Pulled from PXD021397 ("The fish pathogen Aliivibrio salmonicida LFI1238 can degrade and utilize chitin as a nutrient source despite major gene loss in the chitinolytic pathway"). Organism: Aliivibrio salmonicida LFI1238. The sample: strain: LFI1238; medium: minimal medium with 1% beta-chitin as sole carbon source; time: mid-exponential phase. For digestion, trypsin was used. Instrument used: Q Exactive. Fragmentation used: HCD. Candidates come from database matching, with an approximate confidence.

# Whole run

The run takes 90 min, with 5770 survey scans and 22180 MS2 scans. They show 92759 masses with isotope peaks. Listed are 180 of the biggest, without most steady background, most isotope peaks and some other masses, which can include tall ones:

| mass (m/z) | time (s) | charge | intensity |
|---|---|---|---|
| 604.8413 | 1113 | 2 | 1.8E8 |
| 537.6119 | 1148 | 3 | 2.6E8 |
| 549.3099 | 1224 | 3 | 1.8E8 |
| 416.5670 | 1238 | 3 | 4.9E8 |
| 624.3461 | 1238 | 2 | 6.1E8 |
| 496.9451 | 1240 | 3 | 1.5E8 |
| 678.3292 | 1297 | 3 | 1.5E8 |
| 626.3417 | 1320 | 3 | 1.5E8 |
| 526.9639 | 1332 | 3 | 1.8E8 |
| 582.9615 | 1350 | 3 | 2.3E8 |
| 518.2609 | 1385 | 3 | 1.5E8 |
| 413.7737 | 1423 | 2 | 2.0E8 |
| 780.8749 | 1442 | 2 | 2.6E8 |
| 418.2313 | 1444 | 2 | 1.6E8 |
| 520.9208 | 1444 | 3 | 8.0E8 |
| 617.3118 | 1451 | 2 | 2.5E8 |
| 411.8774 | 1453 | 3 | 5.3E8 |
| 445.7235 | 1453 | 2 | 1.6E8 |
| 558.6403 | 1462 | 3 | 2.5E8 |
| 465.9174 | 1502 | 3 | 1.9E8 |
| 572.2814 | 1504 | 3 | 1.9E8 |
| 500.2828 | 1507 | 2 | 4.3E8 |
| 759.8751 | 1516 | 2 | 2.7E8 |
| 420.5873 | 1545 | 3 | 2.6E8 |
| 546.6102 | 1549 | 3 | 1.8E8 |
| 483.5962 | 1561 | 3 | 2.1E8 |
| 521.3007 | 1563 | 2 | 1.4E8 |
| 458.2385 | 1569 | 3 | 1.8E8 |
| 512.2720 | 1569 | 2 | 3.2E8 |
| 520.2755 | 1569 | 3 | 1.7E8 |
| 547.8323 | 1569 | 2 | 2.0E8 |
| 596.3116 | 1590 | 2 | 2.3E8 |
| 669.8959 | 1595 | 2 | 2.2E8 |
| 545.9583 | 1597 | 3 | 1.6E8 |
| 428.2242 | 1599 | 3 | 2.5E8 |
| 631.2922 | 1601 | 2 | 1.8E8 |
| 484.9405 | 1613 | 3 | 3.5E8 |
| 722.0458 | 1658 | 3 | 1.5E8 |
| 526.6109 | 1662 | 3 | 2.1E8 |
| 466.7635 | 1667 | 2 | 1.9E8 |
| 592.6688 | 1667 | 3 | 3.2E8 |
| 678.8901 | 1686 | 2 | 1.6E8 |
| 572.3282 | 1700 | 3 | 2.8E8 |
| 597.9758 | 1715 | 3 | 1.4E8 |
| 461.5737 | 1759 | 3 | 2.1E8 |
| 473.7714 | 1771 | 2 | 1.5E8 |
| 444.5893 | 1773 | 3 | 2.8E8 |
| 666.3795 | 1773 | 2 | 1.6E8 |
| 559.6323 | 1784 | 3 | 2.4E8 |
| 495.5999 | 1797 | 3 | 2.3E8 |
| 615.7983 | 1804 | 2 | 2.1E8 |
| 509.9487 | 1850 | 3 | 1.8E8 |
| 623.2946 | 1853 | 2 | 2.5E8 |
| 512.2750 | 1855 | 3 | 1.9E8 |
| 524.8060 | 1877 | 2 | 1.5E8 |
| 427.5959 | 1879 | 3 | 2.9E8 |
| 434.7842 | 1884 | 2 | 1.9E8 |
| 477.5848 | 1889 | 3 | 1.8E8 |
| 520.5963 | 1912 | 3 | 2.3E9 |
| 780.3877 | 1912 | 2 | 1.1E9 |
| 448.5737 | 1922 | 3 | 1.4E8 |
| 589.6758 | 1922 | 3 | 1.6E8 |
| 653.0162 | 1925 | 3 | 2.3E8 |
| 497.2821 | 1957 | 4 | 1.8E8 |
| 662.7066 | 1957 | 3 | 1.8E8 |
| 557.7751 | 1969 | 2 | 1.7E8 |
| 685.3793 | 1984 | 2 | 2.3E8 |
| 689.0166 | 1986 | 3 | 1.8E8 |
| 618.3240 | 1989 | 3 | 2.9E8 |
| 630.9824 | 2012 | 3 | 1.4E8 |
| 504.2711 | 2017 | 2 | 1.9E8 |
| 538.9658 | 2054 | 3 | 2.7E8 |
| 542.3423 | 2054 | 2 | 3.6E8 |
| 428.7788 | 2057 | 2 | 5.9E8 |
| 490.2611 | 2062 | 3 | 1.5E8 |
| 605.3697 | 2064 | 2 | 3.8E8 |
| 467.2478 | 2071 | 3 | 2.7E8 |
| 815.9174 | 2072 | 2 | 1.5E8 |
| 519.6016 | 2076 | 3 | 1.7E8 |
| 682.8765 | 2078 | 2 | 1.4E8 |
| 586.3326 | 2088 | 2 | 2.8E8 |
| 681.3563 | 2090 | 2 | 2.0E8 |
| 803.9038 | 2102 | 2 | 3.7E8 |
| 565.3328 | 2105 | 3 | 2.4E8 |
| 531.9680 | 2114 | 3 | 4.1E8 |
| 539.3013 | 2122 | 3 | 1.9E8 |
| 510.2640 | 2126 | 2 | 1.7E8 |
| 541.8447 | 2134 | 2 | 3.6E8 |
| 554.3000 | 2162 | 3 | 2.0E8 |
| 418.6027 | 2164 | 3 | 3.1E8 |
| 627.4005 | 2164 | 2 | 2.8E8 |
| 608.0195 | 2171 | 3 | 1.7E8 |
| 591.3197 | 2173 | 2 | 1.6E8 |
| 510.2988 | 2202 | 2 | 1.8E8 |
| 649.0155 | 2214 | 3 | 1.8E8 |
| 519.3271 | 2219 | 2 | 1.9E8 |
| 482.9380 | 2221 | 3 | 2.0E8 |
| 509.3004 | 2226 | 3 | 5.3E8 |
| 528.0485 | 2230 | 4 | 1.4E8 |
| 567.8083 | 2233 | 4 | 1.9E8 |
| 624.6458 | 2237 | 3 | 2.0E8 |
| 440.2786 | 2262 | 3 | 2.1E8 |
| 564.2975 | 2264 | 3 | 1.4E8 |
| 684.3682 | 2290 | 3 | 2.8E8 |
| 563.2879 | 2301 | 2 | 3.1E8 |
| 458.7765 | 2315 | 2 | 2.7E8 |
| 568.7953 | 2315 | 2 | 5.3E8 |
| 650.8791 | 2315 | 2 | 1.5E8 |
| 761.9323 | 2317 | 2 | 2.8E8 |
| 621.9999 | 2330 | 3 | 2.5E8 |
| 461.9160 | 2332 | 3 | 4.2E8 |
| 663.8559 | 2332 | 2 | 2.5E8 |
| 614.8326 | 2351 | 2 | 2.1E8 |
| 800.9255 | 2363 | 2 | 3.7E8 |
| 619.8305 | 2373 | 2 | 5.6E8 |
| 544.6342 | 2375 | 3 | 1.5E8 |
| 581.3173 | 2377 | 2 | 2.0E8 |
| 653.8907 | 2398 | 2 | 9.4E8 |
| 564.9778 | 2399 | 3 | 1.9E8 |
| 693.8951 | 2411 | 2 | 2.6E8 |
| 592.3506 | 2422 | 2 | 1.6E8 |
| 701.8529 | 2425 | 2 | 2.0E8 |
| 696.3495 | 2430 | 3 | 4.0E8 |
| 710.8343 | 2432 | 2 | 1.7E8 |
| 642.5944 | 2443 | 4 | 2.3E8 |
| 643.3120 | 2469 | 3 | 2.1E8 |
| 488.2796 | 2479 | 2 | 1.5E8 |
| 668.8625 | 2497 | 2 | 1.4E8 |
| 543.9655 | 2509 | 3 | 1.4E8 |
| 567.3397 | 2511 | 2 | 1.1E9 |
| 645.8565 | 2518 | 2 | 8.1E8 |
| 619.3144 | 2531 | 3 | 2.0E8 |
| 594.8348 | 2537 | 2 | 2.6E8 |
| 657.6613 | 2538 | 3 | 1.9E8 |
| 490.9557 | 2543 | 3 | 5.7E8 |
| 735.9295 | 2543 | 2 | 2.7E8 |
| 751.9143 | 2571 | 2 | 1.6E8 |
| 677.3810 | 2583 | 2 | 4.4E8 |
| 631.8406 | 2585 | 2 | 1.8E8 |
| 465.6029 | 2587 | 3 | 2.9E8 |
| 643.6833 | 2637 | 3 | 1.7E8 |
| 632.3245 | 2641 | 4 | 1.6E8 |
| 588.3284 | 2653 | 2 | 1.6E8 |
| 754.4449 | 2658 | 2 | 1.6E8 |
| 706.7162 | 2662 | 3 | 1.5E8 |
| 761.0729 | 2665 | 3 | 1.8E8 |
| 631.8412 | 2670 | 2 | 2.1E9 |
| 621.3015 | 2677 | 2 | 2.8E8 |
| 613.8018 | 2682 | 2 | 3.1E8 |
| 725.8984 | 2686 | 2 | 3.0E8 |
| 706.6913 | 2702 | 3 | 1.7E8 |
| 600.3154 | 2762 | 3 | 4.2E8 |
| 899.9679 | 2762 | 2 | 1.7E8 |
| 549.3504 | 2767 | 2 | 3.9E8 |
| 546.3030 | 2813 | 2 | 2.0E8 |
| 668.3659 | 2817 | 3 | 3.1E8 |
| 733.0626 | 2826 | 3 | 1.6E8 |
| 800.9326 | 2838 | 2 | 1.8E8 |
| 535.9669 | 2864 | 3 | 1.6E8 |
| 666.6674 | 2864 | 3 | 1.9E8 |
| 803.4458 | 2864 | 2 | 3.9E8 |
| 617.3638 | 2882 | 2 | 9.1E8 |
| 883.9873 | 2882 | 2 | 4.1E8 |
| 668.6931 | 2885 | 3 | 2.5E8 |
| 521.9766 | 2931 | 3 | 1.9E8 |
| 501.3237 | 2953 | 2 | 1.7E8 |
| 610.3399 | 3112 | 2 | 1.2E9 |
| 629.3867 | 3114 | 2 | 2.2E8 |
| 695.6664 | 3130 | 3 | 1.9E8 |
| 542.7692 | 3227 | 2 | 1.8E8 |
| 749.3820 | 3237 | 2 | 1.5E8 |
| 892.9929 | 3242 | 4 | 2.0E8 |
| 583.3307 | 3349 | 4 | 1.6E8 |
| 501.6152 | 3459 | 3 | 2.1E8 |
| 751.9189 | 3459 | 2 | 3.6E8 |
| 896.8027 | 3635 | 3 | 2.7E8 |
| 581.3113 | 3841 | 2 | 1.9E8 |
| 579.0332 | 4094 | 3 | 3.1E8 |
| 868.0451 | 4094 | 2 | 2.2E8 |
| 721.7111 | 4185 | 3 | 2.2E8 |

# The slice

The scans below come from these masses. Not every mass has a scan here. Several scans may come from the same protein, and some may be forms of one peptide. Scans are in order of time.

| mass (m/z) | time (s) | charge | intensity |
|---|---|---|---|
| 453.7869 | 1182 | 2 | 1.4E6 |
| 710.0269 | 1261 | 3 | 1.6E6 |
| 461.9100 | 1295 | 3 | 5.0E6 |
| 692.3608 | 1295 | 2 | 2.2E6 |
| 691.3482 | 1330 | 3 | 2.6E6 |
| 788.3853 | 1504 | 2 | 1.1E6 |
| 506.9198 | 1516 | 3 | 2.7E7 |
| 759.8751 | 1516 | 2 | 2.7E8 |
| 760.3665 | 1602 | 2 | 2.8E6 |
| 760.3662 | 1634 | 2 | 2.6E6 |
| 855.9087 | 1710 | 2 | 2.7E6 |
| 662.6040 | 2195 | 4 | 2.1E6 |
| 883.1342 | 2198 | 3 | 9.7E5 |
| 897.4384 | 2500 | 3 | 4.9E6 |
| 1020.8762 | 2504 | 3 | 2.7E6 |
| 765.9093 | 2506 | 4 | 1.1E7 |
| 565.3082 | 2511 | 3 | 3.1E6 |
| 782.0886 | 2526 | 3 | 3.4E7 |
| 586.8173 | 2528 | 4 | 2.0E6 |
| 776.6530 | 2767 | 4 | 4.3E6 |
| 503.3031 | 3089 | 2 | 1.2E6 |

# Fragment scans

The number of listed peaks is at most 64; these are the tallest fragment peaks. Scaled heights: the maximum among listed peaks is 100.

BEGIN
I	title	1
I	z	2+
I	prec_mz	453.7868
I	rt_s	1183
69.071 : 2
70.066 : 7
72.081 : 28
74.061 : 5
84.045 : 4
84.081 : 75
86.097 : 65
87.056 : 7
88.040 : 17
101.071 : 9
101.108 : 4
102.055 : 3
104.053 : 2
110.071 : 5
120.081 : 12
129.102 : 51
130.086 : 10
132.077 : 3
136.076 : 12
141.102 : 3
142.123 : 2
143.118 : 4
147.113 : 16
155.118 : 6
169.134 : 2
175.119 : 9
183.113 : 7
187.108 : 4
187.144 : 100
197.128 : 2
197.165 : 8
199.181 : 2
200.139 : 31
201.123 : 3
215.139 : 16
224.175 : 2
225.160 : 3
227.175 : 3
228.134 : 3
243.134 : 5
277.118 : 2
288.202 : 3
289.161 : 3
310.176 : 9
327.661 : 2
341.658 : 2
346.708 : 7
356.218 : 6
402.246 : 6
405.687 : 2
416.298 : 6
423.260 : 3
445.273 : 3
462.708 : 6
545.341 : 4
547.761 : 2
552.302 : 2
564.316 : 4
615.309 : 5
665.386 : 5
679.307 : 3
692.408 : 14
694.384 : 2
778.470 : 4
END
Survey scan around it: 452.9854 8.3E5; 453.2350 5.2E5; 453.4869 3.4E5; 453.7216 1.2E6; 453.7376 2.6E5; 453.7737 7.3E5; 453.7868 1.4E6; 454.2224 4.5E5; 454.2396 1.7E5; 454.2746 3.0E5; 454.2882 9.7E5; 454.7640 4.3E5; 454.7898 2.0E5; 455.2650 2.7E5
Best match: KLIELYK (confident, 99%)
Matched peaks:
imm(E-H2O)	84.045
imm(K-NH3)	84.081
imm(L/I)	86.097
a1	101.108
imm(E)	102.055
y1-H2O	129.102
y1-NH3	130.086
imm(Y)	136.076
y1	147.113
b2-H2O	224.175
b2-NH3	225.160
y2	310.176
LIE internal	356.218
y3	423.260
prec-NH3(2+)	445.273
y4	552.302
y5	665.386
y6	778.470

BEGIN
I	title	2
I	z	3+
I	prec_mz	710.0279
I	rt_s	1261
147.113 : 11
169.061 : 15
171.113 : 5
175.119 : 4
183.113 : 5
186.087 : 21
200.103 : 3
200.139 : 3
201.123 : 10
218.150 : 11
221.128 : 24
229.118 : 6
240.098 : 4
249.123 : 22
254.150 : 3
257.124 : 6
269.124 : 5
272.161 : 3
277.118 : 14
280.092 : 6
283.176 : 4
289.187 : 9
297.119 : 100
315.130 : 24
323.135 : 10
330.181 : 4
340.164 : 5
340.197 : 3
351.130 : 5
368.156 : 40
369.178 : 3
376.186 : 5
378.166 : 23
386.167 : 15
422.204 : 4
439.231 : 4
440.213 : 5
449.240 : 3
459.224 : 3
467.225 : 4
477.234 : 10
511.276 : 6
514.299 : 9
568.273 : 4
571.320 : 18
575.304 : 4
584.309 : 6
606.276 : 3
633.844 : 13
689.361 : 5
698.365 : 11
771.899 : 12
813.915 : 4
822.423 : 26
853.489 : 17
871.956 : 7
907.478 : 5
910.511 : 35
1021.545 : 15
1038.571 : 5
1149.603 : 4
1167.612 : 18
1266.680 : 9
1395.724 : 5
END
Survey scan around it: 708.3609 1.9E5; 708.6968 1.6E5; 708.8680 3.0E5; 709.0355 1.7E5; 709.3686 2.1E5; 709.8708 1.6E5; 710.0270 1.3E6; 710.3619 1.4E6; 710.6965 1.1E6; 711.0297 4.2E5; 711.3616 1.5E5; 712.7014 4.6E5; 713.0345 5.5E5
Best match: EGQAVTFEVEQGPK(+57.02)GPQAAK (leaning, 75%)
Matched peaks:
y1	147.113
b2-H2O	169.061
AV internal	171.113
GQ internal	186.087
QA internal	200.103
y2-H2O	200.139
y2-NH3	201.123
y2	218.150
TF-CO internal	221.128
EV internal	229.118
TF internal	249.123
GQA internal	257.124
y3-NH3	272.161
FE internal	277.118
PK(+57.02) internal	283.176
y3	289.187
b3-H2O	297.119
b3	315.130
GPK(+57.02) internal	340.197
b4-H2O	368.156
FEV internal	376.186
TFE internal	378.166
b4	386.167
b5-H2O	467.225
VTFE internal	477.234
y10-NH3(2+)	511.276
y5	514.299
b6-H2O	568.273
y6	571.320
y11-H2O(2+)	575.304
y11(2+)	584.309
y12(2+)	633.844
y13-H2O(2+)	689.361
y13(2+)	698.365
y14(2+)	771.899
y15-NH3(2+)	813.915
y15(2+)	822.423
y8	853.489
y16(2+)	871.956
y17(2+)	907.478
y9	910.511
y10-NH3	1021.545
y10	1038.571
y11-H2O	1149.603
y11	1167.612
y12	1266.680
y13	1395.724

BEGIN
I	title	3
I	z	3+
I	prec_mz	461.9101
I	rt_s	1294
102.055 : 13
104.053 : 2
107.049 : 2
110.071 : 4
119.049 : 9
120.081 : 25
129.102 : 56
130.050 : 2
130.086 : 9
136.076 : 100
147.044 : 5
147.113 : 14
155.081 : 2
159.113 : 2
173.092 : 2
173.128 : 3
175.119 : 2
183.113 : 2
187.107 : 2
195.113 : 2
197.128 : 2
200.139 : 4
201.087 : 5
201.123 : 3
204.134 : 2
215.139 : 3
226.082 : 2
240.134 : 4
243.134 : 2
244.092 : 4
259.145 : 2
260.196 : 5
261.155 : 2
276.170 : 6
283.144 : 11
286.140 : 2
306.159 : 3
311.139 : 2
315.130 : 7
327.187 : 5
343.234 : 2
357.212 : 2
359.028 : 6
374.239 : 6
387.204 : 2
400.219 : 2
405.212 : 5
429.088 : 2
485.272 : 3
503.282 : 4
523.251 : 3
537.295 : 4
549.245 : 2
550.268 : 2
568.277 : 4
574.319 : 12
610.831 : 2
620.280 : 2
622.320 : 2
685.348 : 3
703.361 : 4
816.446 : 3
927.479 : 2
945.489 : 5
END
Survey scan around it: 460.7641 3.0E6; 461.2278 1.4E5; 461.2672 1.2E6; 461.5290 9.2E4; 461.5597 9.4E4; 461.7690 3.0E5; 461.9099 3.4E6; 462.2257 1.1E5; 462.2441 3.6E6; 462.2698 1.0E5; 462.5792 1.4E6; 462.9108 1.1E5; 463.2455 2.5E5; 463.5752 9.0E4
Best match: YFKELEAENIK (confident, 99%)
Matched peaks:
imm(E)	102.055
imm(F)	120.081
y1-H2O	129.102
y1-NH3	130.086
imm(Y)	136.076
y1	147.113
EA-CO internal	173.092
EA internal	201.087
EL-CO internal	215.139
EN-H2O internal	226.082
EL internal	243.134
EN internal	244.092
y2	260.196
FK internal	276.170
a2	283.144
b2	311.139
AEN internal	315.130
y3-NH3	357.212
y3	374.239
FKE-H2O internal	387.204
FKE internal	405.212
y4-H2O	485.272
y4	503.282
y9(2+)	537.295
b4-H2O	550.268
b4	568.277
y5	574.319
y10(2+)	610.831
y6-H2O	685.348
y6	703.361
y7	816.446
y8-H2O	927.479
y8	945.489

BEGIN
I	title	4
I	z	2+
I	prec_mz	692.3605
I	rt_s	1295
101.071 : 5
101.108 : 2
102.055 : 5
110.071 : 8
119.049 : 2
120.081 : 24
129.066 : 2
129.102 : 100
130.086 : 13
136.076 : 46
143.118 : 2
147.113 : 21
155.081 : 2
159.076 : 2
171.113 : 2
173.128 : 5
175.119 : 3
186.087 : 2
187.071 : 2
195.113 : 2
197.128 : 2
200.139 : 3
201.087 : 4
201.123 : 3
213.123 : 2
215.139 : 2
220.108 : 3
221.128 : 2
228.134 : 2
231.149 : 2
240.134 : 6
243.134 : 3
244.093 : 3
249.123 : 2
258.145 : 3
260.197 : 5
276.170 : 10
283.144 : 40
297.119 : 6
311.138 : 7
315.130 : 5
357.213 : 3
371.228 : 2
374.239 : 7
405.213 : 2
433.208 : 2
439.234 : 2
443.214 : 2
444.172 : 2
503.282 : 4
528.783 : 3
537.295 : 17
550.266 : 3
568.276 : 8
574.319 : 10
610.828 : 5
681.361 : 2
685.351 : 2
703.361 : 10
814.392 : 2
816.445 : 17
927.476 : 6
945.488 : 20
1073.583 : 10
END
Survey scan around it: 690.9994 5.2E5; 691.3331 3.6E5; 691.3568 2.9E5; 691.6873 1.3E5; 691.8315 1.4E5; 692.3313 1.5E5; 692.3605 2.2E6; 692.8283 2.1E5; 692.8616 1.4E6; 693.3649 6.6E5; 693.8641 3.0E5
The same neutral mass as scan 3, at another charge and at about the same time. The peaks in common include that scan's y3, y4, y5, y6, y7, y8, y9(2+) and y10(2+).
Best match: YFKELEAENIK (confident, 99%)
Matched peaks:
imm(K)	101.108
imm(E)	102.055
imm(F)	120.081
y1-H2O	129.102
y1-NH3	130.086
imm(Y)	136.076
y1	147.113
NI-CO internal	200.139
EA internal	201.087
EL-CO internal	215.139
NI internal	228.134
KE-H2O internal	240.134
EL internal	243.134
EN internal	244.093
KE internal	258.145
y2	260.197
FK internal	276.170
a2	283.144
AEN-H2O internal	297.119
b2	311.138
AEN internal	315.130
y3-NH3	357.213
KEL internal	371.228
y3	374.239
FKE internal	405.213
b3	439.234
ELEA internal	443.214
EAEN internal	444.172
y4	503.282
y9-NH3(2+)	528.783
y9(2+)	537.295
b4-H2O	550.266
b4	568.276
y5	574.319
y10(2+)	610.828
b5	681.361
y6-H2O	685.351
y6	703.361
y7	816.445
y8-H2O	927.476
y8	945.488
y9	1073.583

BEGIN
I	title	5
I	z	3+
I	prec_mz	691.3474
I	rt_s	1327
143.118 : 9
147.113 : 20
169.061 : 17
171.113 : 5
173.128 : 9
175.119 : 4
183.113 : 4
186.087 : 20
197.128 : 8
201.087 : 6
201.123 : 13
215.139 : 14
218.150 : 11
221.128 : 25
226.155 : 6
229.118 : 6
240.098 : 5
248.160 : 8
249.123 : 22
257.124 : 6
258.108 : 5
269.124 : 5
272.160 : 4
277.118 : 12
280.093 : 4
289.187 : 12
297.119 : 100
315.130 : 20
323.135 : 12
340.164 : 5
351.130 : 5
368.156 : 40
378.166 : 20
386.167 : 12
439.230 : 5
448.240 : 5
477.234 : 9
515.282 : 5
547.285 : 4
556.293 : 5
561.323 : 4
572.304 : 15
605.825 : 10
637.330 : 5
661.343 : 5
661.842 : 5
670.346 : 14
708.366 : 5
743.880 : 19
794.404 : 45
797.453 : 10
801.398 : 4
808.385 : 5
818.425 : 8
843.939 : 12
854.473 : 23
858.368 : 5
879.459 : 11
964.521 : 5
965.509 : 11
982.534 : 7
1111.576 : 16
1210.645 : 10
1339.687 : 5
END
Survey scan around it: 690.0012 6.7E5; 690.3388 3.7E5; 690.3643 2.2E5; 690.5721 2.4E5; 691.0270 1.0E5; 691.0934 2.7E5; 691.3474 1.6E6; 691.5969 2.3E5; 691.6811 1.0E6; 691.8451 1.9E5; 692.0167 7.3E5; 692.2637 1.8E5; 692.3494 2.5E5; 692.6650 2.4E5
Best match: EGQAVTFEVEQGPKGPQ(+0.98)AAK (confident, 98%)
Matched peaks:
AV-CO internal	143.118
y1	147.113
b2-H2O	169.061
AV internal	171.113
GQ internal	186.087
Q(+0.98)A internal	201.087
y2-NH3	201.123
y2	218.150
TF-CO internal	221.128
PK internal	226.155
EV internal	229.118
EQ-H2O internal	240.098
TF internal	249.123
GQA internal	257.124
EQ internal	258.108
y3-NH3	272.160
FE internal	277.118
y3	289.187
b3-H2O	297.119
b3	315.130
b4-H2O	368.156
TFE internal	378.166
b4	386.167
VTFE internal	477.234
y5	515.282
y11-H2O(2+)	547.285
y11(2+)	556.293
y6	572.304
y12(2+)	605.825
y13-H2O(2+)	661.343
y13-H2O(2+) iso1	661.842
y13(2+)	670.346
y14(2+)	743.880
y15(2+)	794.404
y8	797.453
y16(2+)	843.939
y9	854.473
y17(2+)	879.459
y10-NH3	965.509
y10	982.534
y11	1111.576
y12	1210.645
y13	1339.687

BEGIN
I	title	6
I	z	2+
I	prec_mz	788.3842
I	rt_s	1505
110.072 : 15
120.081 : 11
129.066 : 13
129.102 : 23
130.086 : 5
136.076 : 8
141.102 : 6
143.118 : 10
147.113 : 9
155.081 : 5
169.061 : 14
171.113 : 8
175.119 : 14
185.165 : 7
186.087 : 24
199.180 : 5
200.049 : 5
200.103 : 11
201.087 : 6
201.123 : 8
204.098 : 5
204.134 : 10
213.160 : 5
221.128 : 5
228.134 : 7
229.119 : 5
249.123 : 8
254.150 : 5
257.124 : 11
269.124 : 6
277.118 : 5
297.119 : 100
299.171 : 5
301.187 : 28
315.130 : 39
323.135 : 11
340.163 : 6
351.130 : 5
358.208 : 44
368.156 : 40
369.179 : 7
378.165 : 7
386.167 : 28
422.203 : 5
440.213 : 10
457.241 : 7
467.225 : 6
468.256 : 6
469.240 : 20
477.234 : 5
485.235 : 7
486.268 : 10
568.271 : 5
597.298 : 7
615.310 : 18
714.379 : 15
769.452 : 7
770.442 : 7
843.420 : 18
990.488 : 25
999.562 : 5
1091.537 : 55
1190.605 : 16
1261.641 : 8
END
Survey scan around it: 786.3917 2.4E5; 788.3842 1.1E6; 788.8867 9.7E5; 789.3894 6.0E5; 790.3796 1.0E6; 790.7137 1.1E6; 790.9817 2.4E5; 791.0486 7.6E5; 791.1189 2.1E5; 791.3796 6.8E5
Best match: unassigned

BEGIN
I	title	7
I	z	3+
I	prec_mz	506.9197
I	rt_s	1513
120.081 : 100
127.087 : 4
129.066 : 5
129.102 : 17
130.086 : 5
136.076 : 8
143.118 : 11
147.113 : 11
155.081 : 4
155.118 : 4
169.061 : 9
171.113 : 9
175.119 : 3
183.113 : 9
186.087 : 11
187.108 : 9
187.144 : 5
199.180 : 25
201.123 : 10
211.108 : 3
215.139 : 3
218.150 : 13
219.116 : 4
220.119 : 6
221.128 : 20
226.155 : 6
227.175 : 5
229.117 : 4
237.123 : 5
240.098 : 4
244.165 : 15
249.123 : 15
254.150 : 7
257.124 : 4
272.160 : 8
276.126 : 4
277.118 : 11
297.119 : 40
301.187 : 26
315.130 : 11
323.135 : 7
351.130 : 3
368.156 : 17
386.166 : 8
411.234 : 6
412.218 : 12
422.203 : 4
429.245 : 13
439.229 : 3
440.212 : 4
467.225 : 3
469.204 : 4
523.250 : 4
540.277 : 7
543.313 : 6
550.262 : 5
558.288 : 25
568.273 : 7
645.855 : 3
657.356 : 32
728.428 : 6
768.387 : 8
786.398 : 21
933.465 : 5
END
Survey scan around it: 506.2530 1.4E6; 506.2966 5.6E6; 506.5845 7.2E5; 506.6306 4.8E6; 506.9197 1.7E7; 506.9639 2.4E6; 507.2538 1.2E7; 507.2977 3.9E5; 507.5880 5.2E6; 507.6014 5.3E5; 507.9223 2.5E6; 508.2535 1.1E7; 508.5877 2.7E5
Relative to scan 5, this peptide measures about 553.28 Da lighter. The peaks in common include that scan's b3, b4 and y1. Moved by the same mass: that scan's y8 to 244.165 (y2 here), y9 to 301.187 (y3 here), y10 to 429.245 (y4 here), y11 to 558.288 (y5 here), y12 to 657.356 (y6 here).
Best match: EGQAVTFEVEQGPK (confident, 99%)
Matched peaks:
imm(F)	120.081
GP-CO internal	127.087
y1-H2O	129.102
y1-NH3	130.086
AV-CO internal	143.118
y1	147.113
GP internal	155.081
b2-H2O	169.061
AV internal	171.113
VT-H2O internal	183.113
GQ internal	186.087
VT internal	201.123
EV-H2O internal	211.108
TF-CO internal	221.128
y2-H2O	226.155
EV internal	229.117
y2	244.165
TF internal	249.123
AVT-H2O internal	254.150
GQA internal	257.124
AVT internal	272.160
FE internal	277.118
b3-H2O	297.119
y3	301.187
b3	315.130
b4-H2O	368.156
b4	386.166
y4-H2O	411.234
y4-NH3	412.218
y4	429.245
b5-H2O	467.225
y5-H2O	540.277
y5	558.288
b6-H2O	568.273
y6	657.356
y7-H2O	768.387
y7	786.398
y8	933.465

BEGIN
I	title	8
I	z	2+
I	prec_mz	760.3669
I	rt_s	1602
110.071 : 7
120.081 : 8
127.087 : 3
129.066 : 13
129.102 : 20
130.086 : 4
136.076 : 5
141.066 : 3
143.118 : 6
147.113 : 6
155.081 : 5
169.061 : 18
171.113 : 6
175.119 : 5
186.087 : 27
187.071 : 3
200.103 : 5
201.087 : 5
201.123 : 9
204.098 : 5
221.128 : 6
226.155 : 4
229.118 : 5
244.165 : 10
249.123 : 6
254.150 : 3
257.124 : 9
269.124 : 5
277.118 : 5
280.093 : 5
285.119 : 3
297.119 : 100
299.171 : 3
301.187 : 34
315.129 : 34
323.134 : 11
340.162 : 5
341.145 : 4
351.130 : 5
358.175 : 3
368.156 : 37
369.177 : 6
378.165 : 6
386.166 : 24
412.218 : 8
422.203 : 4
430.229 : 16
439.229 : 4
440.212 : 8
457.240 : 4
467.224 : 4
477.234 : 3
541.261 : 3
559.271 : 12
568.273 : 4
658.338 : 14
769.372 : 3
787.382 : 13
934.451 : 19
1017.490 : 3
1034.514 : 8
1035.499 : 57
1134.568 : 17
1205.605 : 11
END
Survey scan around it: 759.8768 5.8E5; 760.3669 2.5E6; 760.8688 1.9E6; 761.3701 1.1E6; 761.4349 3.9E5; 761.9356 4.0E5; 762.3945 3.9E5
Relative to scan 7, this peptide measures about 0.98 Da heavier. The peaks in common include that scan's b3, b4, y1, y2 and y3. Moved by the same mass: scan 7's y4 to 430.229, y5 to 559.271, y6 to 658.338, y7 to 787.382, y8 to 934.451.
Best match: EGQAVTFEVEQ(+0.98)GPK (confident, 99%)
Matched peaks:
imm(F)	120.081
GP-CO internal	127.087
y1-H2O	129.102
y1-NH3	130.086
AV-CO internal	143.118
y1	147.113
GP internal	155.081
b2-H2O	169.061
AV internal	171.113
GQ internal	186.087
b2	187.071
QA internal	200.103
VT internal	201.123
TF-CO internal	221.128
y2-H2O	226.155
EV internal	229.118
y2	244.165
TF internal	249.123
GQA internal	257.124
FE internal	277.118
b3-H2O	297.119
QAV internal	299.171
y3	301.187
b3	315.129
b4-H2O	368.156
TFE internal	378.165
b4	386.166
y4-H2O	412.218
y4	430.229
b5-H2O	467.224
VTFE internal	477.234
y5-H2O	541.261
y5	559.271
b6-H2O	568.273
y6	658.338
y7-H2O	769.372
y7	787.382
y8	934.451
y9-H2O	1017.490
y9	1035.499
y10	1134.568
y11	1205.605

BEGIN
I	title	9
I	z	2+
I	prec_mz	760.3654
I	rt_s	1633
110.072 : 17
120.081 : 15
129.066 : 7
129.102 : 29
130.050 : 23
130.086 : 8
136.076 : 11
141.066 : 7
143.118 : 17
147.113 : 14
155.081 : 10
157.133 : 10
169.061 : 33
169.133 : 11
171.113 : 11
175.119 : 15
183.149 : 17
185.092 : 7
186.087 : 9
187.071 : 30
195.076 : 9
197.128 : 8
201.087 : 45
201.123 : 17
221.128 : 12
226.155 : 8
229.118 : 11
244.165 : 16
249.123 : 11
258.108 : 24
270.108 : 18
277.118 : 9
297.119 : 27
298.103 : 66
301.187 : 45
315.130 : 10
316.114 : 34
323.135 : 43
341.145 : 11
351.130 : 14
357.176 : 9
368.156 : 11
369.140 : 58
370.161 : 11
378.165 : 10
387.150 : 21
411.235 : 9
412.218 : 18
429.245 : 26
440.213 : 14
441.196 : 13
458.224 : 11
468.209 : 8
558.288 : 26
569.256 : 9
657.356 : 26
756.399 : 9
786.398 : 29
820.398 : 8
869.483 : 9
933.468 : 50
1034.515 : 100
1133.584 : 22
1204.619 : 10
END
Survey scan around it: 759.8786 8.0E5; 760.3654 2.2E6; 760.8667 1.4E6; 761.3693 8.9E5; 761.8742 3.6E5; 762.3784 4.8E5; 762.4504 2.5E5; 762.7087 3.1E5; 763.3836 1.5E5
The same precursor as scan 8. A modification may sit on another residue here, which would move the fragments between the two sites. Shared peaks include scan 8's b2, y1, y2 and y3.
Best match: EGQ(+0.98)AVTFEVEQGPK (confident, 99%)
Matched peaks:
imm(F)	120.081
y1-H2O	129.102
y1-NH3	130.086
AV-CO internal	143.118
y1	147.113
GP internal	155.081
b2-H2O	169.061
AV internal	171.113
QG internal	186.087
b2	187.071
Q(+0.98)A internal	201.087
VT internal	201.123
TF-CO internal	221.128
y2-H2O	226.155
EV internal	229.118
y2	244.165
TF internal	249.123
EQ internal	258.108
FE internal	277.118
EQG-H2O internal	297.119
b3-H2O	298.103
y3	301.187
EQG internal	315.130
b3	316.114
VEQ internal	357.176
b4-H2O	369.140
TFE internal	378.165
b4	387.150
y4-H2O	411.235
y4-NH3	412.218
y4	429.245
b5-H2O	468.209
y5	558.288
b6-H2O	569.256
y6	657.356
y7	786.398
y8	933.468
y9	1034.515
y10	1133.584
y11	1204.619

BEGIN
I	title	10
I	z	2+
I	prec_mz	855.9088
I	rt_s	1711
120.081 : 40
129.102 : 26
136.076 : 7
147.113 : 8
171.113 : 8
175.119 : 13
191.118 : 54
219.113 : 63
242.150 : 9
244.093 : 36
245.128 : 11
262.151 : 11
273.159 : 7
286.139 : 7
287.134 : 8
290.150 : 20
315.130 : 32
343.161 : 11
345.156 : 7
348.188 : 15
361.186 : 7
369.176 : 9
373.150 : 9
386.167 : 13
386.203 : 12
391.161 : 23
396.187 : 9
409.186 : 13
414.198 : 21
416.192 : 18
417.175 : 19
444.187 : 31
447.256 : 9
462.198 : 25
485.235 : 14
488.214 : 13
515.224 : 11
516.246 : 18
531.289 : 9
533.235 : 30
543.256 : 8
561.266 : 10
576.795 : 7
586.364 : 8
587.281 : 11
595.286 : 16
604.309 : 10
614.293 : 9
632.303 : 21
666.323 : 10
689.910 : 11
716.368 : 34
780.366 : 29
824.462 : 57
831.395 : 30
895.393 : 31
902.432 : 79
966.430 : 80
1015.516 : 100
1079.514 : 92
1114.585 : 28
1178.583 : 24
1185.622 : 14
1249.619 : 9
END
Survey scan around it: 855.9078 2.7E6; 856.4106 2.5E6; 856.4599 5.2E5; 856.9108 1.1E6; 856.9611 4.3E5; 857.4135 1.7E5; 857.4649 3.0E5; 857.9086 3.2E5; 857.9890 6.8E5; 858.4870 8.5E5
Best match: AFAGDAVIADNASVM(+15.99)SR (confident, 99%)
Matched peaks:
imm(F)	120.081
AV internal	171.113
y1	175.119
a2	191.118
b2	219.113
AGD internal	244.093
y2	262.151
DAV internal	286.139
b3	290.150
AGDA internal	315.130
GDAV internal	343.161
FAGD internal	391.161
y3	409.186
IADN internal	414.198
b5-H2O	444.187
b5	462.198
b6-H2O	515.224
y5-CH4SO	531.289
b6	533.235
y5	595.286
a7	604.309
b7-H2O	614.293
b7	632.303
y6	666.323
y7-CH4SO	716.368
y7	780.366
y8-CH4SO	831.395
y8	895.393
y9-CH4SO	902.432
y9	966.430
y10-CH4SO	1015.516
y10	1079.514
y11-CH4SO	1114.585
y11	1178.583
y12-CH4SO	1185.622
y12	1249.619

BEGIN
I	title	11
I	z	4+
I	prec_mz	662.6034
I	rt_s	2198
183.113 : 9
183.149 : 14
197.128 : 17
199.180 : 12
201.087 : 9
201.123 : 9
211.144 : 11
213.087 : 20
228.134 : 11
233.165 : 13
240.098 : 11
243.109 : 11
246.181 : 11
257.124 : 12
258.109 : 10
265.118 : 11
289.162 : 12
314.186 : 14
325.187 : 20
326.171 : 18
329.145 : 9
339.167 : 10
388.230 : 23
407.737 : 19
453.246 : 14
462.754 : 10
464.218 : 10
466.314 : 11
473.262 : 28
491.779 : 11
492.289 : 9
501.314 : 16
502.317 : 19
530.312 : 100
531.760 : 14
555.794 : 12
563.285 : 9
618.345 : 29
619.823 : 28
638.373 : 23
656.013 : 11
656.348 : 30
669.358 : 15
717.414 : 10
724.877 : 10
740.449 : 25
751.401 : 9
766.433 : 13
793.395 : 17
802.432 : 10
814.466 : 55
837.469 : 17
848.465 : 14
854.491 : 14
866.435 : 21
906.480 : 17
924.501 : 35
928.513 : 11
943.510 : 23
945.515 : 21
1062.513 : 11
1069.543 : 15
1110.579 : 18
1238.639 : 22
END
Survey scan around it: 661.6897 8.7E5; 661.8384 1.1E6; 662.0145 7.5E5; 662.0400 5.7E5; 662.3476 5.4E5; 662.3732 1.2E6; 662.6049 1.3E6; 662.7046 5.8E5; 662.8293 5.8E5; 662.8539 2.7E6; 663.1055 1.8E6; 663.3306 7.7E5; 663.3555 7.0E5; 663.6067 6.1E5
Best match: M(+15.99)RLIPLNQAEQVGAWSAQHIVNR (confident, 99%)
Matched peaks:
VGA internal	228.134
y2	289.162
b5(2+)	314.186
PLN internal	325.187
QAE internal	329.145
y3	388.230
PLNQ internal	453.246
y8(2+)	462.754
b4-CH4SO	466.314
b8(2+)	491.779
y4	501.314
a4	502.317
b4	530.312
y9(2+)	555.794
y11(2+)	619.823
y5	638.373
y12(2+)	669.358
b6	740.449
y6	766.433
y7	837.469
b7	854.491
y8	924.501
y9	1110.579
y11	1238.639

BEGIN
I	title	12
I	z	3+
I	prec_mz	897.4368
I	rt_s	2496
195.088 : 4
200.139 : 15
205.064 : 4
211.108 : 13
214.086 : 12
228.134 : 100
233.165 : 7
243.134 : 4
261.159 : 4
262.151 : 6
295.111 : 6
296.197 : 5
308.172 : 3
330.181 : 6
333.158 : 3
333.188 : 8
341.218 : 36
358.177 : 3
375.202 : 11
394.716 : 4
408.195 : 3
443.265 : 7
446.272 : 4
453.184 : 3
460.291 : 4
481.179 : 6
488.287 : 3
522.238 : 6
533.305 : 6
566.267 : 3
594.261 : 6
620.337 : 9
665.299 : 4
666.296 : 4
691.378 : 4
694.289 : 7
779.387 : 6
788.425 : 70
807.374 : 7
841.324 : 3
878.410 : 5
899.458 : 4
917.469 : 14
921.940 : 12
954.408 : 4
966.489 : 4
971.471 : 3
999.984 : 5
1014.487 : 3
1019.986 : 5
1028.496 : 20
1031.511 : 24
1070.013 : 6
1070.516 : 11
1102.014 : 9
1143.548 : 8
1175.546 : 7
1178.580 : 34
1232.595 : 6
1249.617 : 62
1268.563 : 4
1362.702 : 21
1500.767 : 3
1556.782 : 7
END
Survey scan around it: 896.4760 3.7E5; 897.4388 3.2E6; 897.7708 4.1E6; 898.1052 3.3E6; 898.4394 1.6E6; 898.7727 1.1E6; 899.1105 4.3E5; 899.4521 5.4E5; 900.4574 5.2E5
Best match: INLFM(+15.99)GGVGNDGHIAFNEPASSLASR (confident, 99%)
Matched peaks:
GH internal	195.088
a2	200.139
M(+15.99)G internal	205.064
b2-NH3	211.108
b2	228.134
LF-CO internal	233.165
LF internal	261.159
y2	262.151
FM(+15.99) internal	295.111
GHI internal	308.172
AFN internal	333.158
y3	333.188
b3	341.218
NLF internal	375.202
y8(2+)	394.716
LFM(+15.99) internal	408.195
y4	446.272
a4	460.291
b4	488.287
NLFM(+15.99) internal	522.238
y5	533.305
y6	620.337
y7	691.378
y8	788.425
b17-H2O(2+)	878.410
y9-H2O	899.458
y9	917.469
y18(2+)	921.940
y19(2+)	971.471
y20(2+)	999.984
y10-NH3	1014.487
y21-NH3(2+)	1019.986
y21(2+)	1028.496
y10	1031.511
y22-CH4SO(2+)	1070.013
y22-CH4SO(2+) iso1	1070.516
y22(2+)	1102.014
y23-CH4SO(2+)	1143.548
y23(2+)	1175.546
y11	1178.580
y12-NH3	1232.595
y12	1249.617
y13	1362.702
y15	1556.782

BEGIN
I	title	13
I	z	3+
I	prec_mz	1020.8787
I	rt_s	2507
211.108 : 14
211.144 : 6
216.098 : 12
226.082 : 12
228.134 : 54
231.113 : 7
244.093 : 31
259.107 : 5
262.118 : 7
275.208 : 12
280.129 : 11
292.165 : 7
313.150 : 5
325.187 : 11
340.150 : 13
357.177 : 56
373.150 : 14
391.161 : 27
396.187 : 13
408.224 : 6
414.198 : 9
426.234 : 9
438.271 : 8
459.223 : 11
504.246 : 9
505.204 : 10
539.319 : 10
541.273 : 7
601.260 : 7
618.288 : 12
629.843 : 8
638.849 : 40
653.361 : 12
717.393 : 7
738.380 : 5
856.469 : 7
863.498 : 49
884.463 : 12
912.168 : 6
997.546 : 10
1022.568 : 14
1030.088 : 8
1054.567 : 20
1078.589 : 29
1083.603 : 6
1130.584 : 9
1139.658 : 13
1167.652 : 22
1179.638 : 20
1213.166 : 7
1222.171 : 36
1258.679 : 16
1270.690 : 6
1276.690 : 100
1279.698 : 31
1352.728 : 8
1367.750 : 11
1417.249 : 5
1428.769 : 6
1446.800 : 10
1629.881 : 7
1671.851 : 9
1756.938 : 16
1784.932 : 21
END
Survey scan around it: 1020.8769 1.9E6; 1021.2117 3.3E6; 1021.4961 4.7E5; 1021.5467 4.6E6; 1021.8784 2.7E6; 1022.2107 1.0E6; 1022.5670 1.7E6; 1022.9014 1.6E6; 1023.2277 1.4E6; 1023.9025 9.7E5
Best match: INEFNPTADRPFVLGLPTGGTPLNTYKK (confident, 99%)
Matched peaks:
b2-NH3	211.108
LP internal	211.144
NT internal	216.098
NE-H2O internal	226.082
b2	228.134
NE internal	244.093
FN internal	262.118
y2	275.208
YK internal	292.165
NPT internal	313.150
PLN internal	325.187
b3-NH3	340.150
b3	357.177
NEF-H2O internal	373.150
NEF internal	391.161
PTGGT internal	414.198
TPLN internal	426.234
y3	438.271
b4	504.246
NEFN internal	505.204
y4	539.319
PTADR internal	541.273
b5-NH3	601.260
b5	618.288
y12-H2O(2+)	629.843
y12(2+)	638.849
y5	653.361
PLNTYK internal	717.393
y7	863.498
b16-NH3(2+)	884.463
y19(2+)	1030.088
y10	1078.589
y11	1179.638
y23-H2O(2+)	1213.166
y23(2+)	1222.171
y12-H2O	1258.679
y24-NH3(2+)	1270.690
y12	1276.690
y25(2+)	1352.728
y26(2+)	1417.249
y14	1446.800
b15	1671.851
a16	1756.938
b16	1784.932

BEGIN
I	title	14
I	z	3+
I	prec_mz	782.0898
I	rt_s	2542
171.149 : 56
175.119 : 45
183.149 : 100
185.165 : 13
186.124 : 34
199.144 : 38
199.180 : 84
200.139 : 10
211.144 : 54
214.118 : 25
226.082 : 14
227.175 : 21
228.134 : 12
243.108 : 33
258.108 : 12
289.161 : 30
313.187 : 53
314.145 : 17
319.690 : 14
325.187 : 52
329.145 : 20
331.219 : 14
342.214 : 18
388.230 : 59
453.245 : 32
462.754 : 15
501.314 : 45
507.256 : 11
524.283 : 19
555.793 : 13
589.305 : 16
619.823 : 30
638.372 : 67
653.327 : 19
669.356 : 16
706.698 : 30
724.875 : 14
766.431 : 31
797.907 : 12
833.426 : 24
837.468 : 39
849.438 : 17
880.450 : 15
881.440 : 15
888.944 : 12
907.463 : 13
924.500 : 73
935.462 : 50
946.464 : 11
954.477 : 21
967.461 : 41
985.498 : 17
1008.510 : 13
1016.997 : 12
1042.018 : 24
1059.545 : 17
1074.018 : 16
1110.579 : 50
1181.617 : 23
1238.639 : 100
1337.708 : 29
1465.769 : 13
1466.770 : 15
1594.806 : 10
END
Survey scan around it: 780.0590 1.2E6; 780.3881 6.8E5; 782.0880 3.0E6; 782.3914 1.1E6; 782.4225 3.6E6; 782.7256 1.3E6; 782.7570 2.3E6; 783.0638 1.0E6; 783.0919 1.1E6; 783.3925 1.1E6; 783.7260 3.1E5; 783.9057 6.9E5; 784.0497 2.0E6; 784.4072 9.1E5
Relative to scan 11, the neutral mass is about 303.14 Da lighter. Shared peaks include scan 11's y7, y8, y8(2+), y9, y9(2+), y11, y11(2+) and y12(2+). Shifted by that mass: scan 11's b4 to 227.175 (b2 here).
Best match: LIPLNQAEQVGAWSAQHIVNR (confident, 99%)
Matched peaks:
y1	175.119
IP-CO internal	183.149
VN-CO internal	186.124
a2	199.180
LN-CO internal	200.139
IP internal	211.144
VN internal	214.118
b2	227.175
LN internal	228.134
NQ internal	243.108
EQ internal	258.108
y2	289.161
NQA internal	314.145
y5(2+)	319.690
PLN internal	325.187
QAE internal	329.145
y3	388.230
PLNQ internal	453.245
y8(2+)	462.754
y4	501.314
PLNQA internal	524.283
y9(2+)	555.793
y11(2+)	619.823
y5	638.372
PLNQAE internal	653.327
y12(2+)	669.356
y19(3+)	706.698
y13-NH3(2+)	724.875
y6	766.431
y14(2+)	797.907
y15(2+)	833.426
y7	837.468
y16-NH3(2+)	888.944
y8	924.500
y17(2+)	954.477
y19(2+)	1059.545
y9	1110.579
y10	1181.617
y11	1238.639
y12	1337.708
y13	1465.769
y13 iso1	1466.770
y14	1594.806

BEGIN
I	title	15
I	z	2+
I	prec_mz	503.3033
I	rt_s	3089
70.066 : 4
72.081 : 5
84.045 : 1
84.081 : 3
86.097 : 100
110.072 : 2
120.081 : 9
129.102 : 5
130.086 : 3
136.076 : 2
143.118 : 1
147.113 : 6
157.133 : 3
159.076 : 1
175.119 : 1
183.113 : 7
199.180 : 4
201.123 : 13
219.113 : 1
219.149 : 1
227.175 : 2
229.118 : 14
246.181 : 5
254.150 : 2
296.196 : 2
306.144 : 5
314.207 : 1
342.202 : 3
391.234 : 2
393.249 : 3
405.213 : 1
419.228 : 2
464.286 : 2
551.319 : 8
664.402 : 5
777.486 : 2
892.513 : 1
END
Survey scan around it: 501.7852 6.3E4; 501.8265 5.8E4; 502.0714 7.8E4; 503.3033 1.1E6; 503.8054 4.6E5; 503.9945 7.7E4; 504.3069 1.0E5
Best match: LDILSAFVK (confident, 99%)
Matched peaks:
imm(V)	72.081
imm(K-NH3)	84.081
imm(L/I)	86.097
imm(F)	120.081
y1-H2O	129.102
y1-NH3	130.086
y1	147.113
SA internal	159.076
IL-CO internal	199.180
a2	201.123
AF internal	219.113
IL internal	227.175
b2	229.118
y2	246.181
SAF internal	306.144
a3	314.207
b3	342.202
y3	393.249
SAFV internal	405.213
LSAF internal	419.228
y4	464.286
y5	551.319
y6	664.402
y7	777.486
y8	892.513

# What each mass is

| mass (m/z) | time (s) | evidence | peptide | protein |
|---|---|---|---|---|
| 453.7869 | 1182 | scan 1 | KLIELYK | nagB |
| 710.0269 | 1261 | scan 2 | EGQAVTFEVEQGPK(+57.02)GPQAAK (uncertain) | Cold shock-like protein (B6ERN5), if the peptide is right |
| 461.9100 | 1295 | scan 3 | YFKELEAENIK | nagB |
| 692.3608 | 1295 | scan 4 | YFKELEAENIK | nagB |
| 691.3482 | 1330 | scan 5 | EGQAVTFEVEQGPKGPQ(+0.98)AAK | Cold shock-like protein (B6ERN5) |
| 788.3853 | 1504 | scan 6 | unknown | - |
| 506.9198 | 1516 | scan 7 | EGQAVTFEVEQGPK | Cold shock-like protein (B6ERN5) |
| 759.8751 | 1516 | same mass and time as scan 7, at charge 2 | EGQAVTFEVEQGPK | Cold shock-like protein (B6ERN5) |
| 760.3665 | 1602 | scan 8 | EGQAVTFEVEQ(+0.98)GPK | Cold shock-like protein (B6ERN5) |
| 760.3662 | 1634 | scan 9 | EGQ(+0.98)AVTFEVEQGPK | Cold shock-like protein (B6ERN5) |
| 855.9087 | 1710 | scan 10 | AFAGDAVIADNASVM(+15.99)SR | Outer membrane protein transport protein (B6EJ27) |
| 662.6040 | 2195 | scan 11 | M(+15.99)RLIPLNQAEQVGAWSAQHIVNR | nagB |
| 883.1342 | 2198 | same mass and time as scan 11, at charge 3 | M(+15.99)RLIPLNQAEQVGAWSAQHIVNR | nagB |
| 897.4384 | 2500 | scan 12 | INLFM(+15.99)GGVGNDGHIAFNEPASSLASR | nagB |
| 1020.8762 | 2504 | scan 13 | INEFNPTADRPFVLGLPTGGTPLNTYKK | nagB |
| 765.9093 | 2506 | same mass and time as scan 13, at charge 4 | INEFNPTADRPFVLGLPTGGTPLNTYKK | nagB |
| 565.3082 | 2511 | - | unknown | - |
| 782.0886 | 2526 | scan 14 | LIPLNQAEQVGAWSAQHIVNR | nagB |
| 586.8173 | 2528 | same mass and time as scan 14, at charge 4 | LIPLNQAEQVGAWSAQHIVNR | nagB |
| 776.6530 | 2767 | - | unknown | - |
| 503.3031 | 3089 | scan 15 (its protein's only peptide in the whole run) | LDILSAFVK | Uncharacterized protein (B6ENX3) (rests on one peptide) |

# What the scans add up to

- Scans 1, 3, 4, 11, 12, 13 and 14: 6 peptides of Glucosamine-6-phosphate deaminase (nagB, B6EN78). These scans cover residues 1-57, 131-156 and 254-264 of its 266 residues.
- Scans 5, 7, 8 and 9: 2 peptides of Cold shock-like protein (VSAL_II0614, B6ERN5). These scans cover residues 46-65 of its 69 residues. Scan 2 may belong here too.